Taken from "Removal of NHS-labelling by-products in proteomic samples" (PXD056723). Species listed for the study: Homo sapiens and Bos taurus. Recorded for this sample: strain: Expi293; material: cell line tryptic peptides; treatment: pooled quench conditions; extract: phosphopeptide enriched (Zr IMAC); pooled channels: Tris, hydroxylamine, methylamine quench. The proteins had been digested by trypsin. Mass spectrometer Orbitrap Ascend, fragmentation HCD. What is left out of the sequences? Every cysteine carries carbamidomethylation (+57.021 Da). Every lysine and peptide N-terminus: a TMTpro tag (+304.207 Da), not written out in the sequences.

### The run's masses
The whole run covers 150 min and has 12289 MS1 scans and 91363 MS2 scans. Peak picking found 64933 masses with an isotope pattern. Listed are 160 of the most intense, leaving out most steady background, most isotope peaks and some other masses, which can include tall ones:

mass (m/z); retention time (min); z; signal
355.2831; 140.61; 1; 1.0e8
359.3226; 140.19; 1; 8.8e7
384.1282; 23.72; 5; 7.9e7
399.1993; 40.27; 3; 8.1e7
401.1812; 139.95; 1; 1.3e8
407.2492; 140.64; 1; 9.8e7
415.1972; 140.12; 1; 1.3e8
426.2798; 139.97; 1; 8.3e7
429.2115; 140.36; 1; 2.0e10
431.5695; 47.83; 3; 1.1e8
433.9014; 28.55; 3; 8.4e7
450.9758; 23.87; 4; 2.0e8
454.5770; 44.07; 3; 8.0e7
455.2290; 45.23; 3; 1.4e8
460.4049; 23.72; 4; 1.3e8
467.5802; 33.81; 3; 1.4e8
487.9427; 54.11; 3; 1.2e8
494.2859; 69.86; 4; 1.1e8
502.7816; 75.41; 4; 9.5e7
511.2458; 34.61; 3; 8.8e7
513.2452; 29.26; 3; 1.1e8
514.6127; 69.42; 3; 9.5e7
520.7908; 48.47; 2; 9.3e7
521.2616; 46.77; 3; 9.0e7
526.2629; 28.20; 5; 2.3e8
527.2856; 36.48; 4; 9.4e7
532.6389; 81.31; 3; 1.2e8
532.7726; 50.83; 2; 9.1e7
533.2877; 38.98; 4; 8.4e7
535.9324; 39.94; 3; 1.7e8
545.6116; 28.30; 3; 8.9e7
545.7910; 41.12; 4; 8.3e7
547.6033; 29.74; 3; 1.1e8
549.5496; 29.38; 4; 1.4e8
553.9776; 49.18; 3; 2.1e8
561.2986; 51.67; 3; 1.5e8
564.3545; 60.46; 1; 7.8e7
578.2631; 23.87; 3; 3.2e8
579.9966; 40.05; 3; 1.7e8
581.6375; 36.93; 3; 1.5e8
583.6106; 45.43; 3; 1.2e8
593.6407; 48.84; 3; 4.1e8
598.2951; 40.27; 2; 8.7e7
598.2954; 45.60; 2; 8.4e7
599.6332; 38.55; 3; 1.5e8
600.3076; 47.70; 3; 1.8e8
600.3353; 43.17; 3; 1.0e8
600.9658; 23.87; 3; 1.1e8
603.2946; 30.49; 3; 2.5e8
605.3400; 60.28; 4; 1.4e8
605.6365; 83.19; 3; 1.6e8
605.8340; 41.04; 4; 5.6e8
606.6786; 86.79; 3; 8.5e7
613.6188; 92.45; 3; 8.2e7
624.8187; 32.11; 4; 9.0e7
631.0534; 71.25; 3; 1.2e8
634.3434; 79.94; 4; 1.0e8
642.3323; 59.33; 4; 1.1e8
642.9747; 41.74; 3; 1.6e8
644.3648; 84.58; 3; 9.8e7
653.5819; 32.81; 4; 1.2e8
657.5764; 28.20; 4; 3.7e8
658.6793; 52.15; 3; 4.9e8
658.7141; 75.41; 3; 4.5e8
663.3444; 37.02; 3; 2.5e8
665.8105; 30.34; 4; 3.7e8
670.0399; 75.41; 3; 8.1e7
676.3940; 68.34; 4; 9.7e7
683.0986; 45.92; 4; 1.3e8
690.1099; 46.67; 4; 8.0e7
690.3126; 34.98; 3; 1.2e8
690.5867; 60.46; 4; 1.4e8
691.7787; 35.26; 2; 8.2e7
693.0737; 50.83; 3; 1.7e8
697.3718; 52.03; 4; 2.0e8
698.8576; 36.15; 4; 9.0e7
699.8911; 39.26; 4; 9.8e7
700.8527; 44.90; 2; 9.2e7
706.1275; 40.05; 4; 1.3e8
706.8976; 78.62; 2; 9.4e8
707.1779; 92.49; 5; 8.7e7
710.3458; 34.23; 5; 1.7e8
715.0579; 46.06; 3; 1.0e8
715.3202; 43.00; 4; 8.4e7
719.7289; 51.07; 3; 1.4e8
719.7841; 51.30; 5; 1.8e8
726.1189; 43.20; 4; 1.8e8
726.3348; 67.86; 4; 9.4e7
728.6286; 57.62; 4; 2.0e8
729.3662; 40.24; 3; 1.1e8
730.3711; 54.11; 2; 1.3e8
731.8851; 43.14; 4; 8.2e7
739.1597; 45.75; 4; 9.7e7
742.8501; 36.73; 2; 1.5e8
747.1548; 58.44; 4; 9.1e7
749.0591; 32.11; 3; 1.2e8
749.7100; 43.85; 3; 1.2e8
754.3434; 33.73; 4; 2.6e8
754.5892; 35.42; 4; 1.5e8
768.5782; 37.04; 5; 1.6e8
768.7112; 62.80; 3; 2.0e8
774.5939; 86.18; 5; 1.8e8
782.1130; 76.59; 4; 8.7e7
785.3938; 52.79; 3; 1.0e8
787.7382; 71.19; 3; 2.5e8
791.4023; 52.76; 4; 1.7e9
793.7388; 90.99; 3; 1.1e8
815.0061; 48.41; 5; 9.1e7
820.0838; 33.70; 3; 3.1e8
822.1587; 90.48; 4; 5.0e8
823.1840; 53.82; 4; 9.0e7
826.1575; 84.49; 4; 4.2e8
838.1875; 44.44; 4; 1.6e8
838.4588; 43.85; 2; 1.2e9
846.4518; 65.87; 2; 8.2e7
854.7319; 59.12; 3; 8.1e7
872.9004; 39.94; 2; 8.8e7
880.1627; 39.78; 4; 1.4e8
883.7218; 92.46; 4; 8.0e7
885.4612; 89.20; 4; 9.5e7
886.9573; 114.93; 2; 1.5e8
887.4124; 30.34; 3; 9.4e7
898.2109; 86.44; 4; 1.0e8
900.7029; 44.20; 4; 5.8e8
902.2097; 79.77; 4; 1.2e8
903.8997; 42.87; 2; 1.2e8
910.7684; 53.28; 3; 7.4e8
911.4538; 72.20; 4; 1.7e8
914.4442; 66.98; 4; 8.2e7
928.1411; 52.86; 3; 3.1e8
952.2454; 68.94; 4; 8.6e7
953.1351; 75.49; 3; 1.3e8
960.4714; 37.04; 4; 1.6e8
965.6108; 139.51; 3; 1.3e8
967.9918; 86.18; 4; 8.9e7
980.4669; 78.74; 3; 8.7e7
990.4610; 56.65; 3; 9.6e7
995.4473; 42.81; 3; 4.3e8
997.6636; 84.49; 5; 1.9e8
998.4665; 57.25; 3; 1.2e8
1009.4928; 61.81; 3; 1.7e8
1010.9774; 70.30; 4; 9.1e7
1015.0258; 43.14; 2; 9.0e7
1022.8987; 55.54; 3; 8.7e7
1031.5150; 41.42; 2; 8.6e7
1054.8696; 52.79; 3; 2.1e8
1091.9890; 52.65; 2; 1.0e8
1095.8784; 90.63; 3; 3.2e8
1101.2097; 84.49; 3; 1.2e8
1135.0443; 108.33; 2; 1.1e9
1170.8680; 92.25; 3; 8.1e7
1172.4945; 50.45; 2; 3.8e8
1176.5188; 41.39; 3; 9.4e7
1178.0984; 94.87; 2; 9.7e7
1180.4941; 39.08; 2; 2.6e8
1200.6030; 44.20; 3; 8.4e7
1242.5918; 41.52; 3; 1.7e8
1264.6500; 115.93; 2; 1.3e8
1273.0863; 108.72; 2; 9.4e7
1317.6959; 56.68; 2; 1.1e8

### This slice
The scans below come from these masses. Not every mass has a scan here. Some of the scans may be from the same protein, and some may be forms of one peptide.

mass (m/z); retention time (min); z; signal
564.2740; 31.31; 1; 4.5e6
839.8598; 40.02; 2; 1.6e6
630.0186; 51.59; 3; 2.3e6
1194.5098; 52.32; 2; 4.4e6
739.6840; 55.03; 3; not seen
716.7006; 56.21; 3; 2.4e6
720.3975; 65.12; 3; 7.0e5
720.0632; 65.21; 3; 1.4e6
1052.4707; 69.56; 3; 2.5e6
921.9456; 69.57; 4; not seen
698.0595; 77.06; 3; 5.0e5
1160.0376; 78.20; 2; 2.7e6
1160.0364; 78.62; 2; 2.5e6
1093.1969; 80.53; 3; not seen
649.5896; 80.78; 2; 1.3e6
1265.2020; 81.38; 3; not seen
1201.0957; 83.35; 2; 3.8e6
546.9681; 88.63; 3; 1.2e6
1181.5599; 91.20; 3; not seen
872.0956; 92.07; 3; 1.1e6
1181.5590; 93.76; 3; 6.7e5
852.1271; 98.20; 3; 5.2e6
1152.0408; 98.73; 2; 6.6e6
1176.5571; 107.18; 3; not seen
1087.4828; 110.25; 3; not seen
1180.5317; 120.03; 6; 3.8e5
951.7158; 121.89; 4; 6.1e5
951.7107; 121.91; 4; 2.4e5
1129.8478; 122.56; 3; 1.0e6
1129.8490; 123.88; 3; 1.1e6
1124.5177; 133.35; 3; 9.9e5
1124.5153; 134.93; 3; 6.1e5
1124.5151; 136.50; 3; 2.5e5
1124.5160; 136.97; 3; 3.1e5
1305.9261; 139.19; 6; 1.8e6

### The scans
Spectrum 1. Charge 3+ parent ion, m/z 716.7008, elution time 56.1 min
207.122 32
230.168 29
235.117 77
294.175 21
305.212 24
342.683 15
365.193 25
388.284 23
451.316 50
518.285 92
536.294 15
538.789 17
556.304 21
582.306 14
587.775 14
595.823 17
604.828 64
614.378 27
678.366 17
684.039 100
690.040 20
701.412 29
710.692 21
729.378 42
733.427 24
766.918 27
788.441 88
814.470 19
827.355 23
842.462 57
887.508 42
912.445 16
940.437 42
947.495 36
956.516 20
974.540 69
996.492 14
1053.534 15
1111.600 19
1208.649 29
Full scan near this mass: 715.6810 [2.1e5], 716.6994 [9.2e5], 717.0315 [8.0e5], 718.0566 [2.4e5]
Interpreted peaks: 207.122 (int(PH-CO)), 235.117 (int(PH)), 305.212 (intact tag), 451.316 (y(1)), 518.285 (b(3)-H3PO4), 538.789 (b(8)-H3PO4(2+)), 556.304 (y(7)(2+)), 582.306 (b(9)-H3PO4(2+)), 587.775 (b(8)(2+)), 595.823 (y(8)-H2O(2+)), 604.828 (y(8)(2+)), 614.378 (y(2)), 684.039 (p-H3PO4(3+)), 701.412 (y(3)), 710.692 (p-H2O(3+)), 729.378 (b(5)-H3PO4), 766.918 (y(11)(2+)), 788.441 (y(4)), 827.355 (b(5)), 842.462 (b(6)-H3PO4), 887.508 (y(5)), 912.445 (a(6)), 940.437 (b(6)), 974.540 (y(6)), 1111.600 (y(7)), 1208.649 (y(8))
Call: SGS(ph)PNLPHSVSSYK
Confidence in the match: 85%
Other contenders: S(ph)GSPNLPHSVSSYK (15%)
The doubt is over which residue is modified.
Source protein: RNA-binding protein 20 (RBM20, Q5T481)

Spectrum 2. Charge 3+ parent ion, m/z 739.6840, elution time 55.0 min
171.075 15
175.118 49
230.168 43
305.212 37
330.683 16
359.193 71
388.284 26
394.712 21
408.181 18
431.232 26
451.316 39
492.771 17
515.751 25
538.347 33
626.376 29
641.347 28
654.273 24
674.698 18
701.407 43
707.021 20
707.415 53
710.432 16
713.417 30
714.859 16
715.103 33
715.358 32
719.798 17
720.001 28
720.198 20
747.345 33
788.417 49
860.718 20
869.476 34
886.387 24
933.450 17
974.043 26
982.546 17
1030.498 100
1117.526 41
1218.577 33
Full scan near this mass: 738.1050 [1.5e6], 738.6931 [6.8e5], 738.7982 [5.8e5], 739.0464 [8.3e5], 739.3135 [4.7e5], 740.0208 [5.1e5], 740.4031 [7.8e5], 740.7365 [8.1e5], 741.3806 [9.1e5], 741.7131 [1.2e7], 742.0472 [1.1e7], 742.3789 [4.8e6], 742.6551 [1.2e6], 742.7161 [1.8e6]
Interpreted peaks: 175.118 (y(1)), 305.212 (intact tag), 515.751 (y(9)(2+)), 707.021 (p-H3PO4(3+)), 747.345 (y(6)), 788.417 (b(6)-H3PO4), 886.387 (b(6)), 933.450 (y(8)), 1030.498 (y(9)), 1117.526 (y(10)), 1218.577 (y(11))
Call: S(ph)ASQGALTSPSVSFSNHR
Confidence in the match: 65%
Other contenders: SAS(ph)QGALTSPSVSFSNHR (20%)
The doubt is over which residue is modified.
Source protein: Rho GTPase-activating protein 21 (ARHGAP21, Q5T5U3)

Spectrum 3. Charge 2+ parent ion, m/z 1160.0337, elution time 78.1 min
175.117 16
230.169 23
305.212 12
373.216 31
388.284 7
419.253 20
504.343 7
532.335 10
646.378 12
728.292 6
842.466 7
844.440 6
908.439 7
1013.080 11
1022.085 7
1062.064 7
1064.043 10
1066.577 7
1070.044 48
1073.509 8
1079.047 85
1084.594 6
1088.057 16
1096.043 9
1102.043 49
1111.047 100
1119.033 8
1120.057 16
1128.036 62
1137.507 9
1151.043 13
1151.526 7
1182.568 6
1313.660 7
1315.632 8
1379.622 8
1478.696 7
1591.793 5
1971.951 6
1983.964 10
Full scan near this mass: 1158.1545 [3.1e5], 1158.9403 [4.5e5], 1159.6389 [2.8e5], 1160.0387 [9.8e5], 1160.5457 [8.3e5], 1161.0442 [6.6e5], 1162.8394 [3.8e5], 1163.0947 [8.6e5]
Interpreted peaks: 175.117 (y(1)), 305.212 (intact tag), 373.216 (y(3)), 419.253 (b(1)), 504.343 (a(2)), 532.335 (b(2)), 646.378 (b(3)), 728.292 (y(6)), 842.466 (y(8)-H3PO4), 844.440 (b(5)-CH4SO), 908.439 (b(5)), 1073.509 (b(7)-CH4SO), 1084.594 (y(10)-H3PO4), 1111.047 (p-H3PO4(2+)), 1128.036 (p-CH4SO(2+)), 1137.507 (b(7)), 1151.526 (p-NH3(2+)), 1182.568 (y(10)), 1313.660 (y(12)-H3PO4), 1315.632 (b(9)-CH4SO), 1379.622 (b(9)), 1478.696 (b(10)), 1591.793 (b(11))
Call: NINM(ox)DNDLEVLTSS(ph)PTR
Confidence in the match: 80%
Other contenders: NINM(ox)DNDLEVLTS(ph)SPTR (10%)
The doubt is over which residue is modified.
Source protein: Ubiquitin carboxyl-terminal hydrolase 16 (USP16, Q9Y5T5)

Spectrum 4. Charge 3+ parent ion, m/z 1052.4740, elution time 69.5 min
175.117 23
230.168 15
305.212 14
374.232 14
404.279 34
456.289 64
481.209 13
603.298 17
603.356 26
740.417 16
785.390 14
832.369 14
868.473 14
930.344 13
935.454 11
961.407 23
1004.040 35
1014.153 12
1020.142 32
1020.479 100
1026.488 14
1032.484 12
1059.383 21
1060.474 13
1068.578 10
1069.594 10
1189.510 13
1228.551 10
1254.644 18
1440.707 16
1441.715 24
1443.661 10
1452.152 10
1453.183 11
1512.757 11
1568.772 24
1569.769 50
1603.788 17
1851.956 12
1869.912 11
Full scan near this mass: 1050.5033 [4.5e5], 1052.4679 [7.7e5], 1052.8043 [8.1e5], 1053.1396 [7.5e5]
Interpreted peaks: 175.117 (y(1)), 305.212 (intact tag), 456.289 (y(4)), 603.298 (b(4)-H3PO4), 603.356 (y(5)), 740.417 (y(6)), 832.369 (b(7)-H3PO4), 868.473 (y(7)), 930.344 (b(7)), 961.407 (b(8)-H3PO4), 1059.383 (b(8)), 1060.474 (b(9)-H3PO4), 1068.578 (y(9)), 1189.510 (b(10)-H3PO4), 1254.644 (y(11)), 1440.707 (y(13)), 1441.715 (y(13) 13C), 1568.772 (y(15))
Call: S(ph)GGDGGDEVEGSGVGAGEGETVQHFPLAR
Confidence in the match: 99%
Other contenders: none
Source protein: Zinc finger and BTB domain-containing protein 10 (ZBTB10, Q96DT7)

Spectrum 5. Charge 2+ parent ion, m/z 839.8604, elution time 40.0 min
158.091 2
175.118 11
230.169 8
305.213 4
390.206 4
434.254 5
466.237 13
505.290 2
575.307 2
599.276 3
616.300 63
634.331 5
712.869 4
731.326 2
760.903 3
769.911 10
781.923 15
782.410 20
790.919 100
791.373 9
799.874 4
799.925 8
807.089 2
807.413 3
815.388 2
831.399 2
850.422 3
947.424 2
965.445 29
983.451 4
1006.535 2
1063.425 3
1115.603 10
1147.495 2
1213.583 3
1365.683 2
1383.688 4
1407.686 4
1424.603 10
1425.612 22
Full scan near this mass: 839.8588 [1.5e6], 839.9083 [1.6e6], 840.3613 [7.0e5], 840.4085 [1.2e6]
Interpreted peaks: 158.091 (y(1)-NH3), 175.118 (y(1)), 305.213 (intact tag), 390.206 (y(3)), 434.254 (b(1)), 505.290 (b(2)), 599.276 (y(5)-NH3), 616.300 (y(5)), 634.331 (b(3)), 731.326 (y(6)), 850.422 (b(5)-H3PO4), 965.445 (b(6)-H3PO4), 1063.425 (b(6)), 1147.495 (y(10)-H3PO4)
Call: EAEFS(ph)DPENTR
Confidence in the match: 99%
Other contenders: none
Source protein: RNA-binding protein 20 (RBM20, Q5T481)

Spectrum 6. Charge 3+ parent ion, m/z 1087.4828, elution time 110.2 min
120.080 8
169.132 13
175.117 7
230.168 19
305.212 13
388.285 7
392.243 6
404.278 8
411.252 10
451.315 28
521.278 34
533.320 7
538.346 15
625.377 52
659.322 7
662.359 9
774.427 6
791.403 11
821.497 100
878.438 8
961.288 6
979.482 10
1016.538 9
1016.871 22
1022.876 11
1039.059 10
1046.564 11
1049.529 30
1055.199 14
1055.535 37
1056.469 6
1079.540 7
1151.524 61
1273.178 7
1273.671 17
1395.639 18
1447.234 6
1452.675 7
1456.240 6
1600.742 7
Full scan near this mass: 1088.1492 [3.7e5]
Interpreted peaks: none
Call: not identified

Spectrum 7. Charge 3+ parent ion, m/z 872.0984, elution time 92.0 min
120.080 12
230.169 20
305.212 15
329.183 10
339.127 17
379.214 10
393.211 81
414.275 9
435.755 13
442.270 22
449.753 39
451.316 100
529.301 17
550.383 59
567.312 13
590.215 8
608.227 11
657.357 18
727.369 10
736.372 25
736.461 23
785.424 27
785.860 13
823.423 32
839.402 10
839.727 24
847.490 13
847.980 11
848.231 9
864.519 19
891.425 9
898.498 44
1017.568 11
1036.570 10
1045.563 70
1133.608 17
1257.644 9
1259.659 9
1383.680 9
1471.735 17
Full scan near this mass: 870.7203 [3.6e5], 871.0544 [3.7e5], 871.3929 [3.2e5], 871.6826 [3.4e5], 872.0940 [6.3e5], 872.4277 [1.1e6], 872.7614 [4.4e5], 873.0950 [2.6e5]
Interpreted peaks: 120.080 (imm(F)), 305.212 (intact tag), 329.183 (b(3)(2+)), 393.211 (b(4)(2+)), 414.275 (a(1)), 442.270 (b(1)), 449.753 (b(5)(2+)), 451.316 (y(1)), 529.301 (b(2)), 550.383 (y(2)), 567.312 (y(7)(2+)), 657.357 (b(3)), 736.372 (y(11)-H3PO4(2+)), 736.461 (y(3)), 847.490 (y(4)-NH3), 864.519 (y(4)), 898.498 (b(5)), 1017.568 (a(6)), 1036.570 (y(6)), 1045.563 (b(6)), 1133.608 (y(7)), 1257.644 (b(8)), 1259.659 (y(9)-H3PO4), 1383.680 (b(10)-H3PO4), 1471.735 (y(11)-H3PO4)
Call: HSQQLFPDGS(ph)PGDQWVK
Confidence in the match: 99%
Other contenders: none
Source protein: m7GpppN-mRNA hydrolase (DCP2, Q8IU60)

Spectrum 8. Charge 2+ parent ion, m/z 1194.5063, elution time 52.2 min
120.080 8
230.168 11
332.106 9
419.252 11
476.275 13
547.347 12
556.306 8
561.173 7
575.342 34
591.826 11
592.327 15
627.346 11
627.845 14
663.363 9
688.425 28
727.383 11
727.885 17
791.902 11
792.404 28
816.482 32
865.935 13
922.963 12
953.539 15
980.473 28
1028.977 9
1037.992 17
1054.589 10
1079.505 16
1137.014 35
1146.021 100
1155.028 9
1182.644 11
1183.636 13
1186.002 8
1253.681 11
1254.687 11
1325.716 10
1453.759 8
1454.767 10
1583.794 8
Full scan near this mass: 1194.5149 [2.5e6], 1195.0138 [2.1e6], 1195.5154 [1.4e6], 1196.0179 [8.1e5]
Interpreted peaks: 120.080 (imm(F)), 332.106 (y(3)-H3PO4), 419.252 (b(1)), 476.275 (b(2)), 547.347 (a(3)), 561.173 (y(5)-H3PO4), 575.342 (b(3)), 591.826 (b(9)(2+)), 592.327 (b(9)(2+) 13C), 627.346 (b(10)(2+)), 627.845 (b(10)(2+) 13C), 688.425 (b(4)), 727.383 (b(12)(2+)), 727.885 (b(12)(2+) 13C), 791.902 (b(13)(2+)), 816.482 (b(5)), 953.539 (b(6)), 1028.977 (b(17)-NH3(2+)), 1054.589 (b(7)), 1182.644 (b(9)), 1186.002 (p-NH3(2+)), 1253.681 (b(10)), 1254.687 (b(10) 13C), 1453.759 (b(12)), 1454.767 (b(12) 13C)
Call: NGVIQHTGAAAEEFNDDT(ph)D
Confidence in the match: 99%
Other contenders: none
Source protein: E3 ubiquitin-protein ligase RNF139 (RNF139, Q8WU17)

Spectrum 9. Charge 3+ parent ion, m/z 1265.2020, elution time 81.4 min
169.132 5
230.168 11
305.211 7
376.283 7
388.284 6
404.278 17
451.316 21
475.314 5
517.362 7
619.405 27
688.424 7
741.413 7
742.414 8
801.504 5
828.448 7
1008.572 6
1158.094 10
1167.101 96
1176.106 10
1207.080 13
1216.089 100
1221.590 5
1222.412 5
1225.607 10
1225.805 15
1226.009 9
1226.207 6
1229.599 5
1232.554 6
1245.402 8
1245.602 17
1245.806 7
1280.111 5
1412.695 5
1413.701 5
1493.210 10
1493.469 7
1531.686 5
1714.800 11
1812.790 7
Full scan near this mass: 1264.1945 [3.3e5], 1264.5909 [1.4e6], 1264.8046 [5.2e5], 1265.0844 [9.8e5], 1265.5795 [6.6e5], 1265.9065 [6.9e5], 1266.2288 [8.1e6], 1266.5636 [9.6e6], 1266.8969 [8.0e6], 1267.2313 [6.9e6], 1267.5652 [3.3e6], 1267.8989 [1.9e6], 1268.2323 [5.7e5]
Interpreted peaks: none
Call: unknown

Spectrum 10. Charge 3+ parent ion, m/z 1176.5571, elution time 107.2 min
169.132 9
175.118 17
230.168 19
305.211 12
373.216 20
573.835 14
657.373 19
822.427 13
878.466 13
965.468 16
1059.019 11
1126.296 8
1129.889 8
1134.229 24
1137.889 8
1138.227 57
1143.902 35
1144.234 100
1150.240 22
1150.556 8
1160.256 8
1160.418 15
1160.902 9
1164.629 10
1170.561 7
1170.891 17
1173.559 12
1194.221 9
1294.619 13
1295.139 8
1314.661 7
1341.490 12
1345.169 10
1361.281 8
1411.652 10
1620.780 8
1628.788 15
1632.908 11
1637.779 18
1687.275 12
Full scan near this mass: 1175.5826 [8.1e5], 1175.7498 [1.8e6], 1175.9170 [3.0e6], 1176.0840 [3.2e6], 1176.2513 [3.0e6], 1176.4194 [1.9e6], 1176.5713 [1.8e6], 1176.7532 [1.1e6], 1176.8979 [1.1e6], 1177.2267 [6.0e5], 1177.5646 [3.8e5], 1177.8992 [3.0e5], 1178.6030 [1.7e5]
Interpreted peaks: 175.118 (y(1)), 305.211 (intact tag), 373.216 (y(3)), 878.466 (b(10)(2+)), 965.468 (b(6)), 1170.561 (p-NH3(3+)), 1170.891 (p-NH3(3+) 13C)
Call: STEEVDMKNINMDNDLEVLTSS(ph)PTR via the M+1 peak
Confidence in the match: 15%
Other contenders: STEEVDMKN(deam)INMDNDLEVLT(ph)SSPTR (15%); STEEVDMKNIN(deam)MDNDLEVLT(ph)SSPTR (15%); STEEVDMKNINMDN(deam)DLEVLT(ph)SSPTR (5%); something else (50%)
Source protein: Ubiquitin carboxyl-terminal hydrolase 16 (USP16, Q9Y5T5), if the peptide is right

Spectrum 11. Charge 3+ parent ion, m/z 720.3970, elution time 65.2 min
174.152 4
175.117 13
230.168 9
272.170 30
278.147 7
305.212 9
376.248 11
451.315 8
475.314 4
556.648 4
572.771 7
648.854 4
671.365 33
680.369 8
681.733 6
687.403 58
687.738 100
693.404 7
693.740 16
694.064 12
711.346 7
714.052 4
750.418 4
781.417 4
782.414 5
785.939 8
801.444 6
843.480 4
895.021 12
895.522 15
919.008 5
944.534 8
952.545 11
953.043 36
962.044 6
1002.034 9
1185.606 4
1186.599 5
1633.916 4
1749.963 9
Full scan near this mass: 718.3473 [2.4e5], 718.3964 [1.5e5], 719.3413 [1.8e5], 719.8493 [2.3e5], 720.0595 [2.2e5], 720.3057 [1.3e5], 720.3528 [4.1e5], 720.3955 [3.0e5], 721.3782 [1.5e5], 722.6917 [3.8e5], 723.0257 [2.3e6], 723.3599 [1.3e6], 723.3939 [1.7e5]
Interpreted peaks: none
Call: no peptide assigned

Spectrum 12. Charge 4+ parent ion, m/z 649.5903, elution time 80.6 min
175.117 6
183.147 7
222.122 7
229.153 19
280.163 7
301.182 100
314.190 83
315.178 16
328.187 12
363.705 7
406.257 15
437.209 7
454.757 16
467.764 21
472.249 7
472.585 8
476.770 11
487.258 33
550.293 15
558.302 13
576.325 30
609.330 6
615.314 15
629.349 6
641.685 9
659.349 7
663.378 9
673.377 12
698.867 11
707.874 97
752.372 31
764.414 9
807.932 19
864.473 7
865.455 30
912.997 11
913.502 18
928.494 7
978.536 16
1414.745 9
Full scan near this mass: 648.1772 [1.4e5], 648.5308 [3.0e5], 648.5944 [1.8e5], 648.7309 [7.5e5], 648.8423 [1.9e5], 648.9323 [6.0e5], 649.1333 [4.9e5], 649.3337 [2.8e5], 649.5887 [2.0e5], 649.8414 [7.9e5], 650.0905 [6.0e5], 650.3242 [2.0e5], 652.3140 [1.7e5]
Interpreted peaks: 175.117 (y(1)), 406.257 (b(1)), 437.209 (int(PTTH)), 472.249 (y(13)(3+)), 472.585 (y(13)(3+) 13C), 487.258 (y(5)), 550.293 (int(PTTHL)), 558.302 (y(10)(2+)), 576.325 (b(3)-H3PO4), 615.314 (y(6)), 659.349 (y(12)(2+)), 663.378 (int(PTTHLI)), 673.377 (b(4)-H3PO4), 698.867 (y(13)-H2O(2+)), 707.874 (y(13)(2+)), 752.372 (y(7)), 764.414 (y(14)(2+)), 807.932 (y(15)(2+)), 864.473 (y(16)(2+)), 865.455 (y(8)), 912.997 (y(17)(2+)), 913.502 (y(17)(2+) 13C), 978.536 (y(9)), 1414.745 (y(13))
Call: TTS(ph)PPLSIPTTHLIHQPAGSR
Confidence in the match: 85%
Other contenders: TT(ph)SPPLSIPTTHLIHQPAGSR (10%)
The doubt is over which residue is modified.
Source protein: Rho GTPase-activating protein 21 (ARHGAP21, Q5T5U3)

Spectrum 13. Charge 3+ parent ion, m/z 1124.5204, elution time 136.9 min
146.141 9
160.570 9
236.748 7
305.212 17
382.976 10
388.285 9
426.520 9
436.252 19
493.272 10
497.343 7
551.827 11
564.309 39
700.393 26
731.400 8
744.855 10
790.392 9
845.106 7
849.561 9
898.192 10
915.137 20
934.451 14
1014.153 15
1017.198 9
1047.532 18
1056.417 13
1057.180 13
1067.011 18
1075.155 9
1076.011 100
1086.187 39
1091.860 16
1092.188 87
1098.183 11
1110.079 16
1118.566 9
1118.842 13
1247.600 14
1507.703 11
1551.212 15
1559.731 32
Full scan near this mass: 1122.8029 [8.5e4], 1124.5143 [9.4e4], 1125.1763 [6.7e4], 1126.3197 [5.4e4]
Interpreted peaks: 305.212 (intact tag), 436.252 (b(1)), 493.272 (b(2)), 564.309 (b(3)), 744.855 (y(11)-H3PO4(2+)), 790.392 (b(5)), 934.451 (b(7)), 1047.532 (b(8)), 1056.417 (y(10)-H3PO4), 1091.860 (p-H3PO4(3+)), 1118.566 (b(9)), 1118.842 (p-NH3(3+)), 1247.600 (b(10))
Call: MGAPESGLAEYLFDKHTLGDS(ph)DNES
Confidence in the match: 60%
Other contenders: MGAPESGLAEYLFDKHT(ph)LGDSDNES (20%); MGAPESGLAEYLFDKHTLGDSDNES(ph) (10%)
The doubt is over which residue is modified.
Source protein: Ferritin heavy chain (FTH1, P02794)

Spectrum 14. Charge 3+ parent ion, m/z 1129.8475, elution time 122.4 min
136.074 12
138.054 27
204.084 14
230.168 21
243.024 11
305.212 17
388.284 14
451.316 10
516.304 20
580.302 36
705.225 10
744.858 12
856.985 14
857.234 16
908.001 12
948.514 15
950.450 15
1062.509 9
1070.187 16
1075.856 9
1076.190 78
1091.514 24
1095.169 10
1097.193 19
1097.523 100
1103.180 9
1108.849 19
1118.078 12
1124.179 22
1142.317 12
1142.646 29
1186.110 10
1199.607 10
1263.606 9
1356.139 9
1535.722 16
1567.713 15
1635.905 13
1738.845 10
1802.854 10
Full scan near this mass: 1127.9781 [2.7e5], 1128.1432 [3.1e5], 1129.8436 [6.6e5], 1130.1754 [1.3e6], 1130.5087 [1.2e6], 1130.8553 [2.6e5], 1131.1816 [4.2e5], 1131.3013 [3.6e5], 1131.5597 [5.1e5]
Interpreted peaks: 136.074 (imm(Y)), 305.212 (intact tag), 580.302 (b(3)), 705.225 (y(7)-H3PO4), 744.858 (y(11)-H3PO4(2+)), 950.450 (b(7)), 1097.193 (p-H3PO4(3+)), 1124.179 (p-NH3(3+)), 1186.110 (b(16)(2+)), 1263.606 (b(10))
Call: M(ox)GAPESGLAEYLFDKHTLGDS(ph)DNES
Confidence in the match: 65%
Other contenders: M(ox)GAPESGLAEYLFDKHT(ph)LGDSDNES (15%); M(ox)GAPESGLAEYLFDKHTLGDSDNES(ph) (5%); something else (15%)
The doubt is over which residue is modified.
Source protein: Ferritin heavy chain (FTH1, P02794)

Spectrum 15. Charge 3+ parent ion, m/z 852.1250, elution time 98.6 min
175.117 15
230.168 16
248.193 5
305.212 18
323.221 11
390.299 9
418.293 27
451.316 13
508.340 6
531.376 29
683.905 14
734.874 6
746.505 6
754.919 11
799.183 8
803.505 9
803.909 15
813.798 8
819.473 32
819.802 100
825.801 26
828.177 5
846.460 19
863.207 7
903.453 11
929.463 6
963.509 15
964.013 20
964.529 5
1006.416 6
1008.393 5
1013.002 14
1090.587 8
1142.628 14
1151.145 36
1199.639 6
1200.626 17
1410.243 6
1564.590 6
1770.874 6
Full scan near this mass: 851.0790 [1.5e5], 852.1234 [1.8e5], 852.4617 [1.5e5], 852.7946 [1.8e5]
Interpreted peaks: none
Call: unknown

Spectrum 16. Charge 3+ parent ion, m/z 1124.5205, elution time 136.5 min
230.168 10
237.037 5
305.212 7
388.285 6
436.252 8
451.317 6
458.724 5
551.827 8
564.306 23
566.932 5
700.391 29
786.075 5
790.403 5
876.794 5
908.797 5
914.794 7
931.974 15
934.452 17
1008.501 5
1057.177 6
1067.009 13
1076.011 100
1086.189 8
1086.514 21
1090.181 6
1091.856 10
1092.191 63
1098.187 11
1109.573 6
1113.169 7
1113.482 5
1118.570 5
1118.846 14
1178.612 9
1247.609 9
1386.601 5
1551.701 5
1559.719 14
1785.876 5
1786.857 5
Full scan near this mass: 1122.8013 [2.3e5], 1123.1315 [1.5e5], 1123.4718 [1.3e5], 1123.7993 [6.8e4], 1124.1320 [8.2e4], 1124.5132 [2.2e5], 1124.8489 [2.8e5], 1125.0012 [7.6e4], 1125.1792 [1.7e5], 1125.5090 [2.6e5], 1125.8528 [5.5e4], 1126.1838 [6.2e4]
Interpreted peaks: 305.212 (intact tag), 436.252 (b(1)), 564.306 (b(3)), 790.403 (b(5)), 934.452 (b(7)), 1091.856 (p-H3PO4(3+)), 1109.573 (b(15)(2+)), 1118.570 (b(9)), 1118.846 (p-NH3(3+)), 1247.609 (b(10)), 1785.876 (b(14))
Call: MGAPESGLAEYLFDKHTLGDS(ph)DNES
Confidence in the match: 60%
Other contenders: MGAPESGLAEYLFDKHT(ph)LGDSDNES (20%); something else (20%)
The doubt is over which residue is modified.
Source protein: Ferritin heavy chain (FTH1, P02794), if the peptide is right

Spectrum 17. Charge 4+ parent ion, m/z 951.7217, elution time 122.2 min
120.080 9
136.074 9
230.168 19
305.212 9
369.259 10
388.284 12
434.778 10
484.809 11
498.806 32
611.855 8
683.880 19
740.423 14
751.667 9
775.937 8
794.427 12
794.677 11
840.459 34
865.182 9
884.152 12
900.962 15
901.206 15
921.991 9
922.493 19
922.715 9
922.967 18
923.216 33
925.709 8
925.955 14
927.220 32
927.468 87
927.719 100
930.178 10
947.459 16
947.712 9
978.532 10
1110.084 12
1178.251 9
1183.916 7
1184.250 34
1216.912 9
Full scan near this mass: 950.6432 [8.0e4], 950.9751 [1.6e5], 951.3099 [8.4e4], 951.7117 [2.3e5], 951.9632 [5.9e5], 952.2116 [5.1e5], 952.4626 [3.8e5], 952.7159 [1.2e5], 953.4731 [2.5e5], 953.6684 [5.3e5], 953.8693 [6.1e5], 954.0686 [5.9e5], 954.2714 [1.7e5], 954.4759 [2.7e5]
Interpreted peaks: 120.080 (imm(F)), 136.074 (imm(Y)), 305.212 (intact tag), 369.259 (b(1)(2+)), 434.778 (b(2)(2+)), 498.806 (b(4)(2+)), 611.855 (b(6)(2+)), 683.880 (b(8)(2+)), 740.423 (b(9)(2+)), 775.937 (b(10)(2+)), 840.459 (b(11)(2+)), 884.152 (b(16)(3+)), 921.991 (b(12)(2+)), 922.493 (b(12)(2+) 13C), 927.220 (p-H3PO4(4+)), 927.468 (p-H3PO4(4+) 13C), 927.719 (p-H3PO4(4+) 13C2), 947.459 (p-NH3(4+)), 947.712 (p-NH3(4+) 13C), 978.532 (b(13)(2+))
Call: KMGAPESGLAEYLFDKHTLGDS(ph)DNES
Confidence in the match: 55%
Other contenders: KMGAPESGLAEYLFDKHT(ph)LGDSDNES (20%); KMGAPESGLAEYLFDKHTLGDSDNES(ph) (10%); something else (15%)
The doubt is over which residue is modified.
Source protein: Ferritin heavy chain (FTH1, P02794)

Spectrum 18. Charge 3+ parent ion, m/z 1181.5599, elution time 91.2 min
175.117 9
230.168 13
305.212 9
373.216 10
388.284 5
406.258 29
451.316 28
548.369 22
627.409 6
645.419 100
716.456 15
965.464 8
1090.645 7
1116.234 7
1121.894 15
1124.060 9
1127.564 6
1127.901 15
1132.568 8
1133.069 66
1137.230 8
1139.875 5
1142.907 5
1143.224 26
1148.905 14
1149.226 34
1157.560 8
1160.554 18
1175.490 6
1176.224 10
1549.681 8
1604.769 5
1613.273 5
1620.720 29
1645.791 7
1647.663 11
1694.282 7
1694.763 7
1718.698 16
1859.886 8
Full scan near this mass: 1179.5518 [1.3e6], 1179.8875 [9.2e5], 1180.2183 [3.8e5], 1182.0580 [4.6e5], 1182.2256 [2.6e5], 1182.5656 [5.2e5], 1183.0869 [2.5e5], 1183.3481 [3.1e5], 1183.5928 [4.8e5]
Interpreted peaks: 175.117 (y(1)), 373.216 (y(3)), 965.464 (b(6)), 1148.905 (p-H3PO4(3+))
Call: STEEVDMKNINM(ox)DNDLEVLTSS(ph)PTR
Confidence in the match: 35%
Other contenders: STEEVDMKNINM(ox)DNDLEVLTS(ph)SPTR (10%); STEEVDMKNINM(ox)DNDLEVLT(ph)SSPTR (5%); STEEVDM(ox)KNINMDNDLEVLT(ph)SSPTR (5%); something else (45%)
The doubt is over which residue is modified.
Source protein: Ubiquitin carboxyl-terminal hydrolase 16 (USP16, Q9Y5T5), if the peptide is right

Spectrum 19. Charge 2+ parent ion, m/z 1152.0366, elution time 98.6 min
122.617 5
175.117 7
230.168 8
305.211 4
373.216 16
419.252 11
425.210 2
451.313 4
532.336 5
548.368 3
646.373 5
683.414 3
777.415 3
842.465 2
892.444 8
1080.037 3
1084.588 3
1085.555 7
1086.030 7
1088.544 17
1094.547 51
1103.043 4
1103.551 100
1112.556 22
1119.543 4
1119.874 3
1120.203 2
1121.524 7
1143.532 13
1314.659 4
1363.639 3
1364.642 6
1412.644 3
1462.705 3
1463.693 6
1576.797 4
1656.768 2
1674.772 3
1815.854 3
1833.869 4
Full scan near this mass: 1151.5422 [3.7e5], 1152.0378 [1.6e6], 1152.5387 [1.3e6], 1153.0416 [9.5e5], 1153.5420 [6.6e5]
Interpreted peaks: 175.117 (y(1)), 305.211 (intact tag), 373.216 (y(3)), 419.252 (b(1)), 532.336 (b(2)), 646.373 (b(3)), 777.415 (b(4)), 842.465 (y(8)-H3PO4), 892.444 (b(5)), 1084.588 (y(10)-H3PO4), 1103.043 (p-H3PO4(2+)), 1121.524 (b(7)), 1143.532 (p-NH3(2+)), 1363.639 (b(9)), 1462.705 (b(10))
Call: NINMDNDLEVLTSS(ph)PTR
Confidence in the match: 80%
Other contenders: NINMDNDLEVLTS(ph)SPTR (10%); NINMDNDLEVLT(ph)SSPTR (5%)
The doubt is over which residue is modified.
Source protein: Ubiquitin carboxyl-terminal hydrolase 16 (USP16, Q9Y5T5)

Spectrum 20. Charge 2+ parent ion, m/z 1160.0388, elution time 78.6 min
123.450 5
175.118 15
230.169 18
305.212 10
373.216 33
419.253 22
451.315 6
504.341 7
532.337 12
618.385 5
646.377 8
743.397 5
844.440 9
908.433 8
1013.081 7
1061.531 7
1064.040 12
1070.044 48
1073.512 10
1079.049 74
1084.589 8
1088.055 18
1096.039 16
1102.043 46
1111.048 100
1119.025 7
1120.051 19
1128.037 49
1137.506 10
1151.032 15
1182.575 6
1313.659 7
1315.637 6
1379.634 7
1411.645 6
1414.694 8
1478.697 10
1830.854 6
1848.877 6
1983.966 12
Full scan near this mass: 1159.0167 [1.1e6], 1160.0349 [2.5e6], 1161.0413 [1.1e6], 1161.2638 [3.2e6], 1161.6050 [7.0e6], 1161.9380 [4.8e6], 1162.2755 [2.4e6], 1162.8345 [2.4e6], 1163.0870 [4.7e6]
Interpreted peaks: 175.118 (y(1)), 305.212 (intact tag), 373.216 (y(3)), 419.253 (b(1)), 504.341 (a(2)), 532.337 (b(2)), 618.385 (a(3)), 646.377 (b(3)), 743.397 (y(7)-H3PO4), 844.440 (b(5)-CH4SO), 908.433 (b(5)), 1073.512 (b(7)-CH4SO), 1084.589 (y(10)-H3PO4), 1111.048 (p-H3PO4(2+)), 1128.037 (p-CH4SO(2+)), 1137.506 (b(7)), 1151.032 (p-H2O(2+)), 1182.575 (y(10)), 1313.659 (y(12)-H3PO4), 1315.637 (b(9)-CH4SO), 1379.634 (b(9)), 1411.645 (y(12)), 1414.694 (b(10)-CH4SO), 1478.697 (b(10)), 1848.877 (b(14)-H3PO4)
Call: NINM(ox)DNDLEVLTSS(ph)PTR
Confidence in the match: 80%
Other contenders: NINM(ox)DNDLEVLTS(ph)SPTR (15%)
The doubt is over which residue is modified.
Source protein: Ubiquitin carboxyl-terminal hydrolase 16 (USP16, Q9Y5T5)

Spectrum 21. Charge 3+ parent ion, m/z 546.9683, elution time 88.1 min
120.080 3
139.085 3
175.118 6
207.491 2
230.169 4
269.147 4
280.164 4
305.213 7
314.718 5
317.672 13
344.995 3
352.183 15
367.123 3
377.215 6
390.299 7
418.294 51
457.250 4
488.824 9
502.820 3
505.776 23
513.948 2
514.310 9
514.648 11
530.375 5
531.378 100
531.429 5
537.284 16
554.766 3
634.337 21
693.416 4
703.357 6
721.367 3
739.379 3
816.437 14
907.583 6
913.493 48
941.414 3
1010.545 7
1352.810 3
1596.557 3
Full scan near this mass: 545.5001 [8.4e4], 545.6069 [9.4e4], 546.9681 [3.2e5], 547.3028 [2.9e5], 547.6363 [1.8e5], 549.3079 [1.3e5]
Interpreted peaks: 175.118 (y(1)), 269.147 (y(4)(2+)), 305.213 (intact tag), 317.672 (y(5)(2+)), 352.183 (y(6)-H3PO4(2+)), 390.299 (a(1)), 418.294 (b(1)), 457.250 (y(8)-H3PO4(2+)), 505.776 (y(9)-H3PO4(2+)), 514.310 (p-H3PO4(3+)), 514.648 (p-H3PO4(3+) 13C), 531.378 (b(2)), 537.284 (y(4)), 554.766 (y(9)(2+)), 634.337 (y(5)), 703.357 (y(6)-H3PO4), 816.437 (y(7)-H3PO4), 907.583 (b(6)-H3PO4), 913.493 (y(8)-H3PO4), 1010.545 (y(9)-H3PO4)
Call: ILPPLS(ph)PPQHR
Confidence in the match: 99%
Other contenders: none
Source protein: Centrosome-associated protein ALMS1 (ALMS1, Q8TCU4)

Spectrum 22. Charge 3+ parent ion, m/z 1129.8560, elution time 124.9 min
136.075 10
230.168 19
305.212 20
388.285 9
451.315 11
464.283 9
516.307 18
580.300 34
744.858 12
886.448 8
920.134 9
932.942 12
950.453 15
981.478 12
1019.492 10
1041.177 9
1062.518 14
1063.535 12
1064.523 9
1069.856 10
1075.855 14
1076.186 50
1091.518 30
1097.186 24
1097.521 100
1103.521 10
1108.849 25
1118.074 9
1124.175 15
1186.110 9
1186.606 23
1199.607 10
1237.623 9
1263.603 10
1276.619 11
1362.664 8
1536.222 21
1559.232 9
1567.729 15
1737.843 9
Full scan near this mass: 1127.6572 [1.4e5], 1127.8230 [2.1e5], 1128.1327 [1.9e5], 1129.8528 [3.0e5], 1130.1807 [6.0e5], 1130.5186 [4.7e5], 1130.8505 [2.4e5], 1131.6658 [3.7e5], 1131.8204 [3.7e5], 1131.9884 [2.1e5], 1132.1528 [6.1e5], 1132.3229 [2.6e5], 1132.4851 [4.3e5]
Interpreted peaks: 136.075 (imm(Y)), 305.212 (intact tag), 516.307 (b(3)-CH4SO), 580.300 (b(3)), 744.858 (y(11)-H3PO4(2+)), 886.448 (b(7)-CH4SO), 950.453 (b(7)), 1063.535 (b(8)), 1097.186 (p-H3PO4(3+)), 1124.175 (p-NH3(3+)), 1186.110 (b(16)(2+)), 1186.606 (b(16)(2+) 13C), 1263.603 (b(10)), 1276.619 (b(17)(2+))
Call: M(ox)GAPESGLAEYLFDKHT(ph)LGDSDNES
Confidence in the match: 45%
Other contenders: M(ox)GAPESGLAEYLFDKHTLGDS(ph)DNES (35%); something else (20%)
The doubt is over which residue is modified.
Source protein: Ferritin heavy chain (FTH1, P02794)

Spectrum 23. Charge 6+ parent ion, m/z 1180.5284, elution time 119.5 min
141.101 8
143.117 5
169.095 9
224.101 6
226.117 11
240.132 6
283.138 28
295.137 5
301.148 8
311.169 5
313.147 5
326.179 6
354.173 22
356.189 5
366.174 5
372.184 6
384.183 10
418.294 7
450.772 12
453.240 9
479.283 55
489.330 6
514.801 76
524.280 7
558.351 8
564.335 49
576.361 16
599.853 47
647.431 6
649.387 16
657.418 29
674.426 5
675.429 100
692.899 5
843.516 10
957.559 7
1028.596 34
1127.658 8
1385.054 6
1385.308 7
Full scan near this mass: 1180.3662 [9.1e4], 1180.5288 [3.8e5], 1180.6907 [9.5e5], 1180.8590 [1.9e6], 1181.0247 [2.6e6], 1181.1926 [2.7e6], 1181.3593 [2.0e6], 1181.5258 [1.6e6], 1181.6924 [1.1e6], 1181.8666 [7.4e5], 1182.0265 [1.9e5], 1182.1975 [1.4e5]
Interpreted peaks: none
Call: unidentified

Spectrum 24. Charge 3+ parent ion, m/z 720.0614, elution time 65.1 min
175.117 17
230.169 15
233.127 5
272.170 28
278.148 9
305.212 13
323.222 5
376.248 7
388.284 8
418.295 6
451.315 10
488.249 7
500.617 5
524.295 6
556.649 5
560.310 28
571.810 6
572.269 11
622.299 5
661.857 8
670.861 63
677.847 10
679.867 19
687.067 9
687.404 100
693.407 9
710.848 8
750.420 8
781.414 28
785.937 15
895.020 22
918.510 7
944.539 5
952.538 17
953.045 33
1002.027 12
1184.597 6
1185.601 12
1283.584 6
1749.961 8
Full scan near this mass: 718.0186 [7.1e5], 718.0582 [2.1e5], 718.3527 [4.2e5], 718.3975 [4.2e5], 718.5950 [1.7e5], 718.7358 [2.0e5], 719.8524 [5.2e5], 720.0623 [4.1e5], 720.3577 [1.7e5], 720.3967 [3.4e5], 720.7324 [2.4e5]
Interpreted peaks: 175.117 (y(1)), 272.170 (y(2)), 305.212 (intact tag), 376.248 (b(1)), 687.404 (p-H3PO4(3+)), 895.020 (b(13)-H3PO4(2+))
Call: AVGNGAAEISLKS(ph)PR
Confidence in the match: 50%
Other contenders: AVGNGAAEIS(ph)LKSPR (5%); something else (45%)
The doubt is over which residue is modified.
Source protein: RNA-binding protein 20 (RBM20, Q5T481), if the peptide is right

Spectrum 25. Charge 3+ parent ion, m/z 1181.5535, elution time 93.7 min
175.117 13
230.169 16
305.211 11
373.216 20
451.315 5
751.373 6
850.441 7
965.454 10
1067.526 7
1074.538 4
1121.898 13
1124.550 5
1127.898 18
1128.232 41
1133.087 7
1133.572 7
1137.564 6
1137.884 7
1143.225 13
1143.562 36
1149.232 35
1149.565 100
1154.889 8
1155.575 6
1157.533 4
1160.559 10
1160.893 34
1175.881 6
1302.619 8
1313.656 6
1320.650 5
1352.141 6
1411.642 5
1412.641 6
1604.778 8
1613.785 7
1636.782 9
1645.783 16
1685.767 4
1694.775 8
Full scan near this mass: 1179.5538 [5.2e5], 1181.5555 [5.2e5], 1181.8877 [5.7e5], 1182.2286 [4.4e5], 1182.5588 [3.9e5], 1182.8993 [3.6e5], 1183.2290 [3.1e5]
Interpreted peaks: 175.117 (y(1)), 305.211 (intact tag), 373.216 (y(3)), 751.373 (b(4)), 850.441 (b(5)), 1175.881 (p-NH3(3+)), 1313.656 (y(12)-H3PO4), 1411.642 (y(12)), 1412.641 (y(12) 13C)
Call: STEEVDM(ox)KNINMDNDLEVLTSS(ph)PTR
Confidence in the match: 45%
Other contenders: STEEVDM(ox)KNINMDNDLEVLTS(ph)SPTR (10%); something else (45%)
The doubt is over which residue is modified.
Source protein: Ubiquitin carboxyl-terminal hydrolase 16 (USP16, Q9Y5T5), if the peptide is right

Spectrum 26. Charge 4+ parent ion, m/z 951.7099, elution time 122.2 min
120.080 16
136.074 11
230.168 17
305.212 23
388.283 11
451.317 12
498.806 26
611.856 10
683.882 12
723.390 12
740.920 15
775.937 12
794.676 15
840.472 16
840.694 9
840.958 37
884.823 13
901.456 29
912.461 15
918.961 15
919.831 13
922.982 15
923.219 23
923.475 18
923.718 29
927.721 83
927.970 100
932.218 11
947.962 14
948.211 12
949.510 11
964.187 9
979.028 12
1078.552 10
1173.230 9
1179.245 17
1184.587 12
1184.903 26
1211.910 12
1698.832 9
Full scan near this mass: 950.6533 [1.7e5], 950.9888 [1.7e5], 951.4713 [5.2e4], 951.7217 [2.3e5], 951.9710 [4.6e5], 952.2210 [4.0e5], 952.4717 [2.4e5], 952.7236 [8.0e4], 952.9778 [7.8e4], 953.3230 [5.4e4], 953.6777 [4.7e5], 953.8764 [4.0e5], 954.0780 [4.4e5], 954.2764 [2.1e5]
Interpreted peaks: 120.080 (imm(F)), 136.074 (imm(Y)), 305.212 (intact tag), 498.806 (b(4)(2+)), 611.856 (b(6)(2+)), 683.882 (b(8)(2+)), 775.937 (b(10)(2+)), 840.472 (b(11)(2+))
Call: KMGAPESGLAEYLFDKHTLGDS(ph)DNES
Confidence in the match: 25%
Other contenders: KMGAPESGLAEY(ph)LFDKHTLGDSDNES (25%); KMGAPESGLAEYLFDKHT(ph)LGDSDNES (10%); something else (40%)
The doubt is over which residue is modified.
Source protein: Ferritin heavy chain (FTH1, P02794), if the peptide is right

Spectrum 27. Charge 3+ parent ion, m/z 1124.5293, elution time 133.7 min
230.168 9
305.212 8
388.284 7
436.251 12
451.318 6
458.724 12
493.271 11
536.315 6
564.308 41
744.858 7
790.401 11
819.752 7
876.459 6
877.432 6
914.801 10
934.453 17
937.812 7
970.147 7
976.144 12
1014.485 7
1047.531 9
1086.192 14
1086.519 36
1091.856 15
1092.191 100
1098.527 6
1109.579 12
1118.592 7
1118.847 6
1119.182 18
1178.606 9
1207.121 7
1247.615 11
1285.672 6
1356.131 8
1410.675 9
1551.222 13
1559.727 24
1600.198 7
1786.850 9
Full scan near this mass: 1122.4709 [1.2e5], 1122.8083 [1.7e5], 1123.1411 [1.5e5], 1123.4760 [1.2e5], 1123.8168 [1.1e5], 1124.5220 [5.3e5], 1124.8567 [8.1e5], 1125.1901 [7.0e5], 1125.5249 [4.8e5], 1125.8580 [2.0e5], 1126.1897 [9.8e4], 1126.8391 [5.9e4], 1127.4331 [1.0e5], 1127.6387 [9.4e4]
Interpreted peaks: 305.212 (intact tag), 436.251 (b(1)), 493.271 (b(2)), 536.315 (a(3)), 564.308 (b(3)), 744.858 (y(11)-H3PO4(2+)), 790.401 (b(5)), 877.432 (b(6)), 934.453 (b(7)), 1047.531 (b(8)), 1091.856 (p-H3PO4(3+)), 1109.579 (b(15)(2+)), 1118.847 (p-NH3(3+)), 1119.182 (p-NH3(3+) 13C), 1247.615 (b(10)), 1410.675 (b(11))
Call: MGAPESGLAEYLFDKHTLGDS(ph)DNES
Confidence in the match: 60%
Other contenders: MGAPESGLAEYLFDKHT(ph)LGDSDNES (20%); MGAPESGLAEYLFDKHTLGDSDNES(ph) (5%)
The doubt is over which residue is modified.
Source protein: Ferritin heavy chain (FTH1, P02794)

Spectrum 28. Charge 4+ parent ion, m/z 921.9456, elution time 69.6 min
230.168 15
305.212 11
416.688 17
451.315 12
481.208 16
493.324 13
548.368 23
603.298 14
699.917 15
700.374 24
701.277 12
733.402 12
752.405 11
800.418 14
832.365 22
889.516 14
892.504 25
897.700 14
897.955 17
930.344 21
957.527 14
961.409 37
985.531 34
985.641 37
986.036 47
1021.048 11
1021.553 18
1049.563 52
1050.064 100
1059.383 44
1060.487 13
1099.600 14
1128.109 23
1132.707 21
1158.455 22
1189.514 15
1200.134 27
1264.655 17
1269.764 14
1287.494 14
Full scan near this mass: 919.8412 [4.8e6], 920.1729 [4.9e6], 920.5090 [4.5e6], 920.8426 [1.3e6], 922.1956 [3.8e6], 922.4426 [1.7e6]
Compared with scan 4, the neutral mass is about 529.35 Da heavier. The peaks in common include that scan's b(7) and b(8). Shifted by that mass: scan 4's y(4) to 985.641 (y(6) here), y(5) to 1132.707 (y(7) here), y(6) to 1269.764 (y(8) here).
Interpreted peaks: 305.212 (intact tag), 451.315 (y(1)), 493.324 (y(6)(2+)), 548.368 (y(2)), 603.298 (b(4)-H3PO4), 701.277 (b(4)), 832.365 (b(7)-H3PO4), 892.504 (y(13)(2+)), 930.344 (b(7)), 961.409 (b(8)-H3PO4), 985.531 (y(15)(2+)), 985.641 (y(6)), 986.036 (y(15)(2+) 13C), 1021.048 (y(16)(2+)), 1021.553 (y(16)(2+) 13C), 1049.563 (y(17)(2+)), 1050.064 (y(17)(2+) 13C), 1059.383 (b(8)), 1132.707 (y(7)), 1158.455 (b(9)), 1189.514 (b(10)-H3PO4), 1269.764 (y(8)), 1287.494 (b(10))
Call: S(ph)GGDGGDEVEGSGVGAGEGETVQHFPLARPK
Confidence in the match: 90%
Other contenders: none
Source protein: Zinc finger and BTB domain-containing protein 10 (ZBTB10, Q96DT7)

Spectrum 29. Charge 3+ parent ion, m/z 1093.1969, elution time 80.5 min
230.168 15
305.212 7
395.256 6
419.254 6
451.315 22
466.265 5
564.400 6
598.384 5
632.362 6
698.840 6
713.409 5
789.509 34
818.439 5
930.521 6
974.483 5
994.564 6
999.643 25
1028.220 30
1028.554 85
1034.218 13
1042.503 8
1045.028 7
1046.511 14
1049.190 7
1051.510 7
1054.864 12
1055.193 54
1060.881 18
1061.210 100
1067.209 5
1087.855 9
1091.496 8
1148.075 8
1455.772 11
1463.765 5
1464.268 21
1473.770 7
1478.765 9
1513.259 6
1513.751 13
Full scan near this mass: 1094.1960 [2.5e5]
Interpreted peaks: 305.212 (intact tag), 419.254 (b(1)), 451.315 (y(1)), 598.384 (y(2)), 632.362 (b(3)), 713.409 (y(3)), 930.521 (b(6)), 1455.772 (b(12)-NH3)
Call: NVNANLLAEAGTSQDGGDAGTS(ph)HDFK
Confidence in the match: 25%
Other contenders: NVNANLLAEAGTS(ph)QDGGDAGTSHDFK (20%); NVNANLLAEAGTSQDGGDAGT(ph)SHDFK (10%); NVNANLLAEAGT(ph)SQDGGDAGTSHDFK (5%); something else (40%)
The doubt is over which residue is modified.
Source protein: Zinc finger and BTB domain-containing protein 10 (ZBTB10, Q96DT7), if the peptide is right

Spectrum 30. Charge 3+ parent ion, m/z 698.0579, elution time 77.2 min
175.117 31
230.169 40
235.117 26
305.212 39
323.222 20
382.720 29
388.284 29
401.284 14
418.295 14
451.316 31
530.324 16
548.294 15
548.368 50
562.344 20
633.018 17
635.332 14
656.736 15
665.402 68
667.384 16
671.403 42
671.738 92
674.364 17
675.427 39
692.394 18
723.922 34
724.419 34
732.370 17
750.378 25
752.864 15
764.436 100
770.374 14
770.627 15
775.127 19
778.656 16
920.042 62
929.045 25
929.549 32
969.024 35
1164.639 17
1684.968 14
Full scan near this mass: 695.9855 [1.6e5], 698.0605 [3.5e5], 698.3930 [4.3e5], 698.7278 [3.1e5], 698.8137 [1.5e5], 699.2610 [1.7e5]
Interpreted peaks: 305.212 (intact tag), 451.316 (y(1)), 548.368 (y(2)), 562.344 (b(3)), 665.402 (p-H3PO4(3+)), 675.427 (b(4)), 692.394 (p-NH3(3+)), 723.922 (b(12)-H3PO4(2+)), 724.419 (b(12)-H3PO4(2+) 13C)
Call: SLGLPGPPTPRS(ph)PK
Confidence in the match: 85%
Other contenders: something else (15%)
Source protein: Endonuclease V (ENDOV, Q8N8Q3)

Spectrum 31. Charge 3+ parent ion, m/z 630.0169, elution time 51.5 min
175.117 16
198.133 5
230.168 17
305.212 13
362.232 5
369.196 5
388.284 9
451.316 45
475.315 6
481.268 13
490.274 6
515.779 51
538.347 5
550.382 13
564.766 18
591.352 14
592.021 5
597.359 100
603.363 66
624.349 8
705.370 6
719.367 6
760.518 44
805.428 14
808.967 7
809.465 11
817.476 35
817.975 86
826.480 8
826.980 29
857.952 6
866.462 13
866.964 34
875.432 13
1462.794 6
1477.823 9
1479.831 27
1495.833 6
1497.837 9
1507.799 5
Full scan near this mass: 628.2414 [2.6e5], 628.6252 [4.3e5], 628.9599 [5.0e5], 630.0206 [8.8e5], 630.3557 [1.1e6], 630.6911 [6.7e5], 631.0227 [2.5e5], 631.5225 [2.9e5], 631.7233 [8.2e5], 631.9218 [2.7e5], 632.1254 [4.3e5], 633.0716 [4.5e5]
Interpreted peaks: 305.212 (intact tag), 362.232 (b(1)), 451.316 (y(1)), 475.315 (b(2)), 481.268 (b(6)(2+)), 515.779 (b(7)-H3PO4(2+)), 550.382 (y(2)), 564.766 (b(7)(2+)), 597.359 (p-H3PO4(3+)), 719.367 (b(10)(2+)), 760.518 (y(4)), 805.428 (b(5))
Call: GISQDRS(ph)PLVK
Confidence in the match: 99%
Other contenders: none
Source protein: Rho GTPase-activating protein 21 (ARHGAP21, Q5T5U3)

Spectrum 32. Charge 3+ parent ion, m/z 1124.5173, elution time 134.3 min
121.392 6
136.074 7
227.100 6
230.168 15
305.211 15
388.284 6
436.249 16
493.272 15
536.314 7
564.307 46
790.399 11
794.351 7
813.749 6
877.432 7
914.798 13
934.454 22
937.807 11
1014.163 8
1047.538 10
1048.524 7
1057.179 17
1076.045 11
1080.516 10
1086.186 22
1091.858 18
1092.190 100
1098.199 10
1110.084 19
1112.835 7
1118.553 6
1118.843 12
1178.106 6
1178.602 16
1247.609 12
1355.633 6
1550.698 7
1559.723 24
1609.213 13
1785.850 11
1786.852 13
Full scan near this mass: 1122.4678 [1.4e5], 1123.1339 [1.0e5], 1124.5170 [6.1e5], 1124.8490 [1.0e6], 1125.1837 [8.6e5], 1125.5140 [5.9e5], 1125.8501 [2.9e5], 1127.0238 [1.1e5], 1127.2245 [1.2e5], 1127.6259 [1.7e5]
Interpreted peaks: 136.074 (imm(Y)), 305.211 (intact tag), 436.249 (b(1)), 493.272 (b(2)), 536.314 (a(3)), 564.307 (b(3)), 790.399 (b(5)), 877.432 (b(6)), 934.454 (b(7)), 1047.538 (b(8)), 1091.858 (p-H3PO4(3+)), 1118.843 (p-NH3(3+)), 1178.106 (b(16)(2+)), 1178.602 (b(16)(2+) 13C), 1247.609 (b(10)), 1355.633 (y(22)-H3PO4(2+)), 1785.850 (b(14)), 1786.852 (b(14) 13C)
Call: MGAPESGLAEYLFDKHTLGDS(ph)DNES
Confidence in the match: 60%
Other contenders: MGAPESGLAEYLFDKHT(ph)LGDSDNES (20%); MGAPESGLAEYLFDKHTLGDSDNES(ph) (10%)
The doubt is over which residue is modified.
Source protein: Ferritin heavy chain (FTH1, P02794)

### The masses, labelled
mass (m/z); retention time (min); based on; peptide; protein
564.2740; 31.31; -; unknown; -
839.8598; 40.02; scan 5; EAEFS(ph)DPENTR; RBM20
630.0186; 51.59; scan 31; GISQDRS(ph)PLVK; ARHGAP21
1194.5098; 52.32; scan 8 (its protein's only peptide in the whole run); NGVIQHTGAAAEEFNDDT(ph)D; RNF139 (rests on one peptide)
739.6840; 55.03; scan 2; S(ph)ASQGALTSPSVSFSNHR (site uncertain); ARHGAP21
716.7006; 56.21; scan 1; SGS(ph)PNLPHSVSSYK (site uncertain); RBM20
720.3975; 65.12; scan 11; unknown; -
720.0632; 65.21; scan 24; AVGNGAAEISLKS(ph)PR (uncertain); RBM20, if the peptide is right
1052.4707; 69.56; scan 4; S(ph)GGDGGDEVEGSGVGAGEGETVQHFPLAR; ZBTB10
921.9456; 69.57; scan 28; S(ph)GGDGGDEVEGSGVGAGEGETVQHFPLARPK; ZBTB10
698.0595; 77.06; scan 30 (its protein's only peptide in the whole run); SLGLPGPPTPRS(ph)PK; ENDOV (rests on one peptide)
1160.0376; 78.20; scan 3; NINM(ox)DNDLEVLTSS(ph)PTR (site uncertain); USP16
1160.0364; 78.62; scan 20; NINM(ox)DNDLEVLTSS(ph)PTR (site uncertain); USP16
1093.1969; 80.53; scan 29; NVNANLLAEAGTSQDGGDAGTS(ph)HDFK (only a guess); ZBTB10, if the peptide is right
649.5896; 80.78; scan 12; TTS(ph)PPLSIPTTHLIHQPAGSR (site uncertain); ARHGAP21
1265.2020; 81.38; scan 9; unknown; -
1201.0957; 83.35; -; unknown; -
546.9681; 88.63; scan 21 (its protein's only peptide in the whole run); ILPPLS(ph)PPQHR; ALMS1 (rests on one peptide)
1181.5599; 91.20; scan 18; STEEVDMKNINM(ox)DNDLEVLTSS(ph)PTR (only a guess); USP16, if the peptide is right
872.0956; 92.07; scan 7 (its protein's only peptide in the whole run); HSQQLFPDGS(ph)PGDQWVK; DCP2 (rests on one peptide)
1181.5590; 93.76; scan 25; STEEVDM(ox)KNINMDNDLEVLTSS(ph)PTR (only a guess); USP16, if the peptide is right
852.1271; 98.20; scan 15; unknown; -
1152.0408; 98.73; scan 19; NINMDNDLEVLTSS(ph)PTR (site uncertain); USP16
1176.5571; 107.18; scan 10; STEEVDMKNINMDNDLEVLTSS(ph)PTR via the M+1 peak (only a guess); USP16, if the peptide is right
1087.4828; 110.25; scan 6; unknown; -
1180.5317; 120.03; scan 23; unknown; -
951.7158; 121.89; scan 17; KMGAPESGLAEYLFDKHTLGDS(ph)DNES (site uncertain); FTH1
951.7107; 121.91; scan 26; KMGAPESGLAEYLFDKHTLGDS(ph)DNES (only a guess); FTH1, if the peptide is right
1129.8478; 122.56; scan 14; M(ox)GAPESGLAEYLFDKHTLGDS(ph)DNES (site uncertain); FTH1
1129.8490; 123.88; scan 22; M(ox)GAPESGLAEYLFDKHT(ph)LGDSDNES (site uncertain); FTH1
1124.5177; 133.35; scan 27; MGAPESGLAEYLFDKHTLGDS(ph)DNES (site uncertain); FTH1
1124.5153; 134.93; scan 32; MGAPESGLAEYLFDKHTLGDS(ph)DNES (site uncertain); FTH1
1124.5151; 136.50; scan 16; MGAPESGLAEYLFDKHTLGDS(ph)DNES (uncertain); FTH1, if the peptide is right
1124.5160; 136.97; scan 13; MGAPESGLAEYLFDKHTLGDS(ph)DNES (site uncertain); FTH1
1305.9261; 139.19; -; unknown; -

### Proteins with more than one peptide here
- Scans 1 and 5: 2 peptides of RNA-binding protein 20 (RBM20, Q5T481). These scans cover residues 740-753 and 872-882 of its 1227 residues. Scan 24 may belong here too.
- Scans 2, 12 and 31: 3 peptides of Rho GTPase-activating protein 21 (ARHGAP21, Q5T5U3). These scans cover residues 317-337, 475-492 and 610-620 of its 1958 residues.
- Scans 4 and 28: 2 peptides of Zinc finger and BTB domain-containing protein 10 (ZBTB10, Q96DT7). These scans cover residues 210-240 of its 871 residues. Scan 29 may belong here too.
- Scans 13, 14, 17, 22, 27 and 32: 2 peptides of Ferritin heavy chain (FTH1, P02794). These scans cover residues 158-183 of its 183 residues. Scans 16 and 26 may belong here too.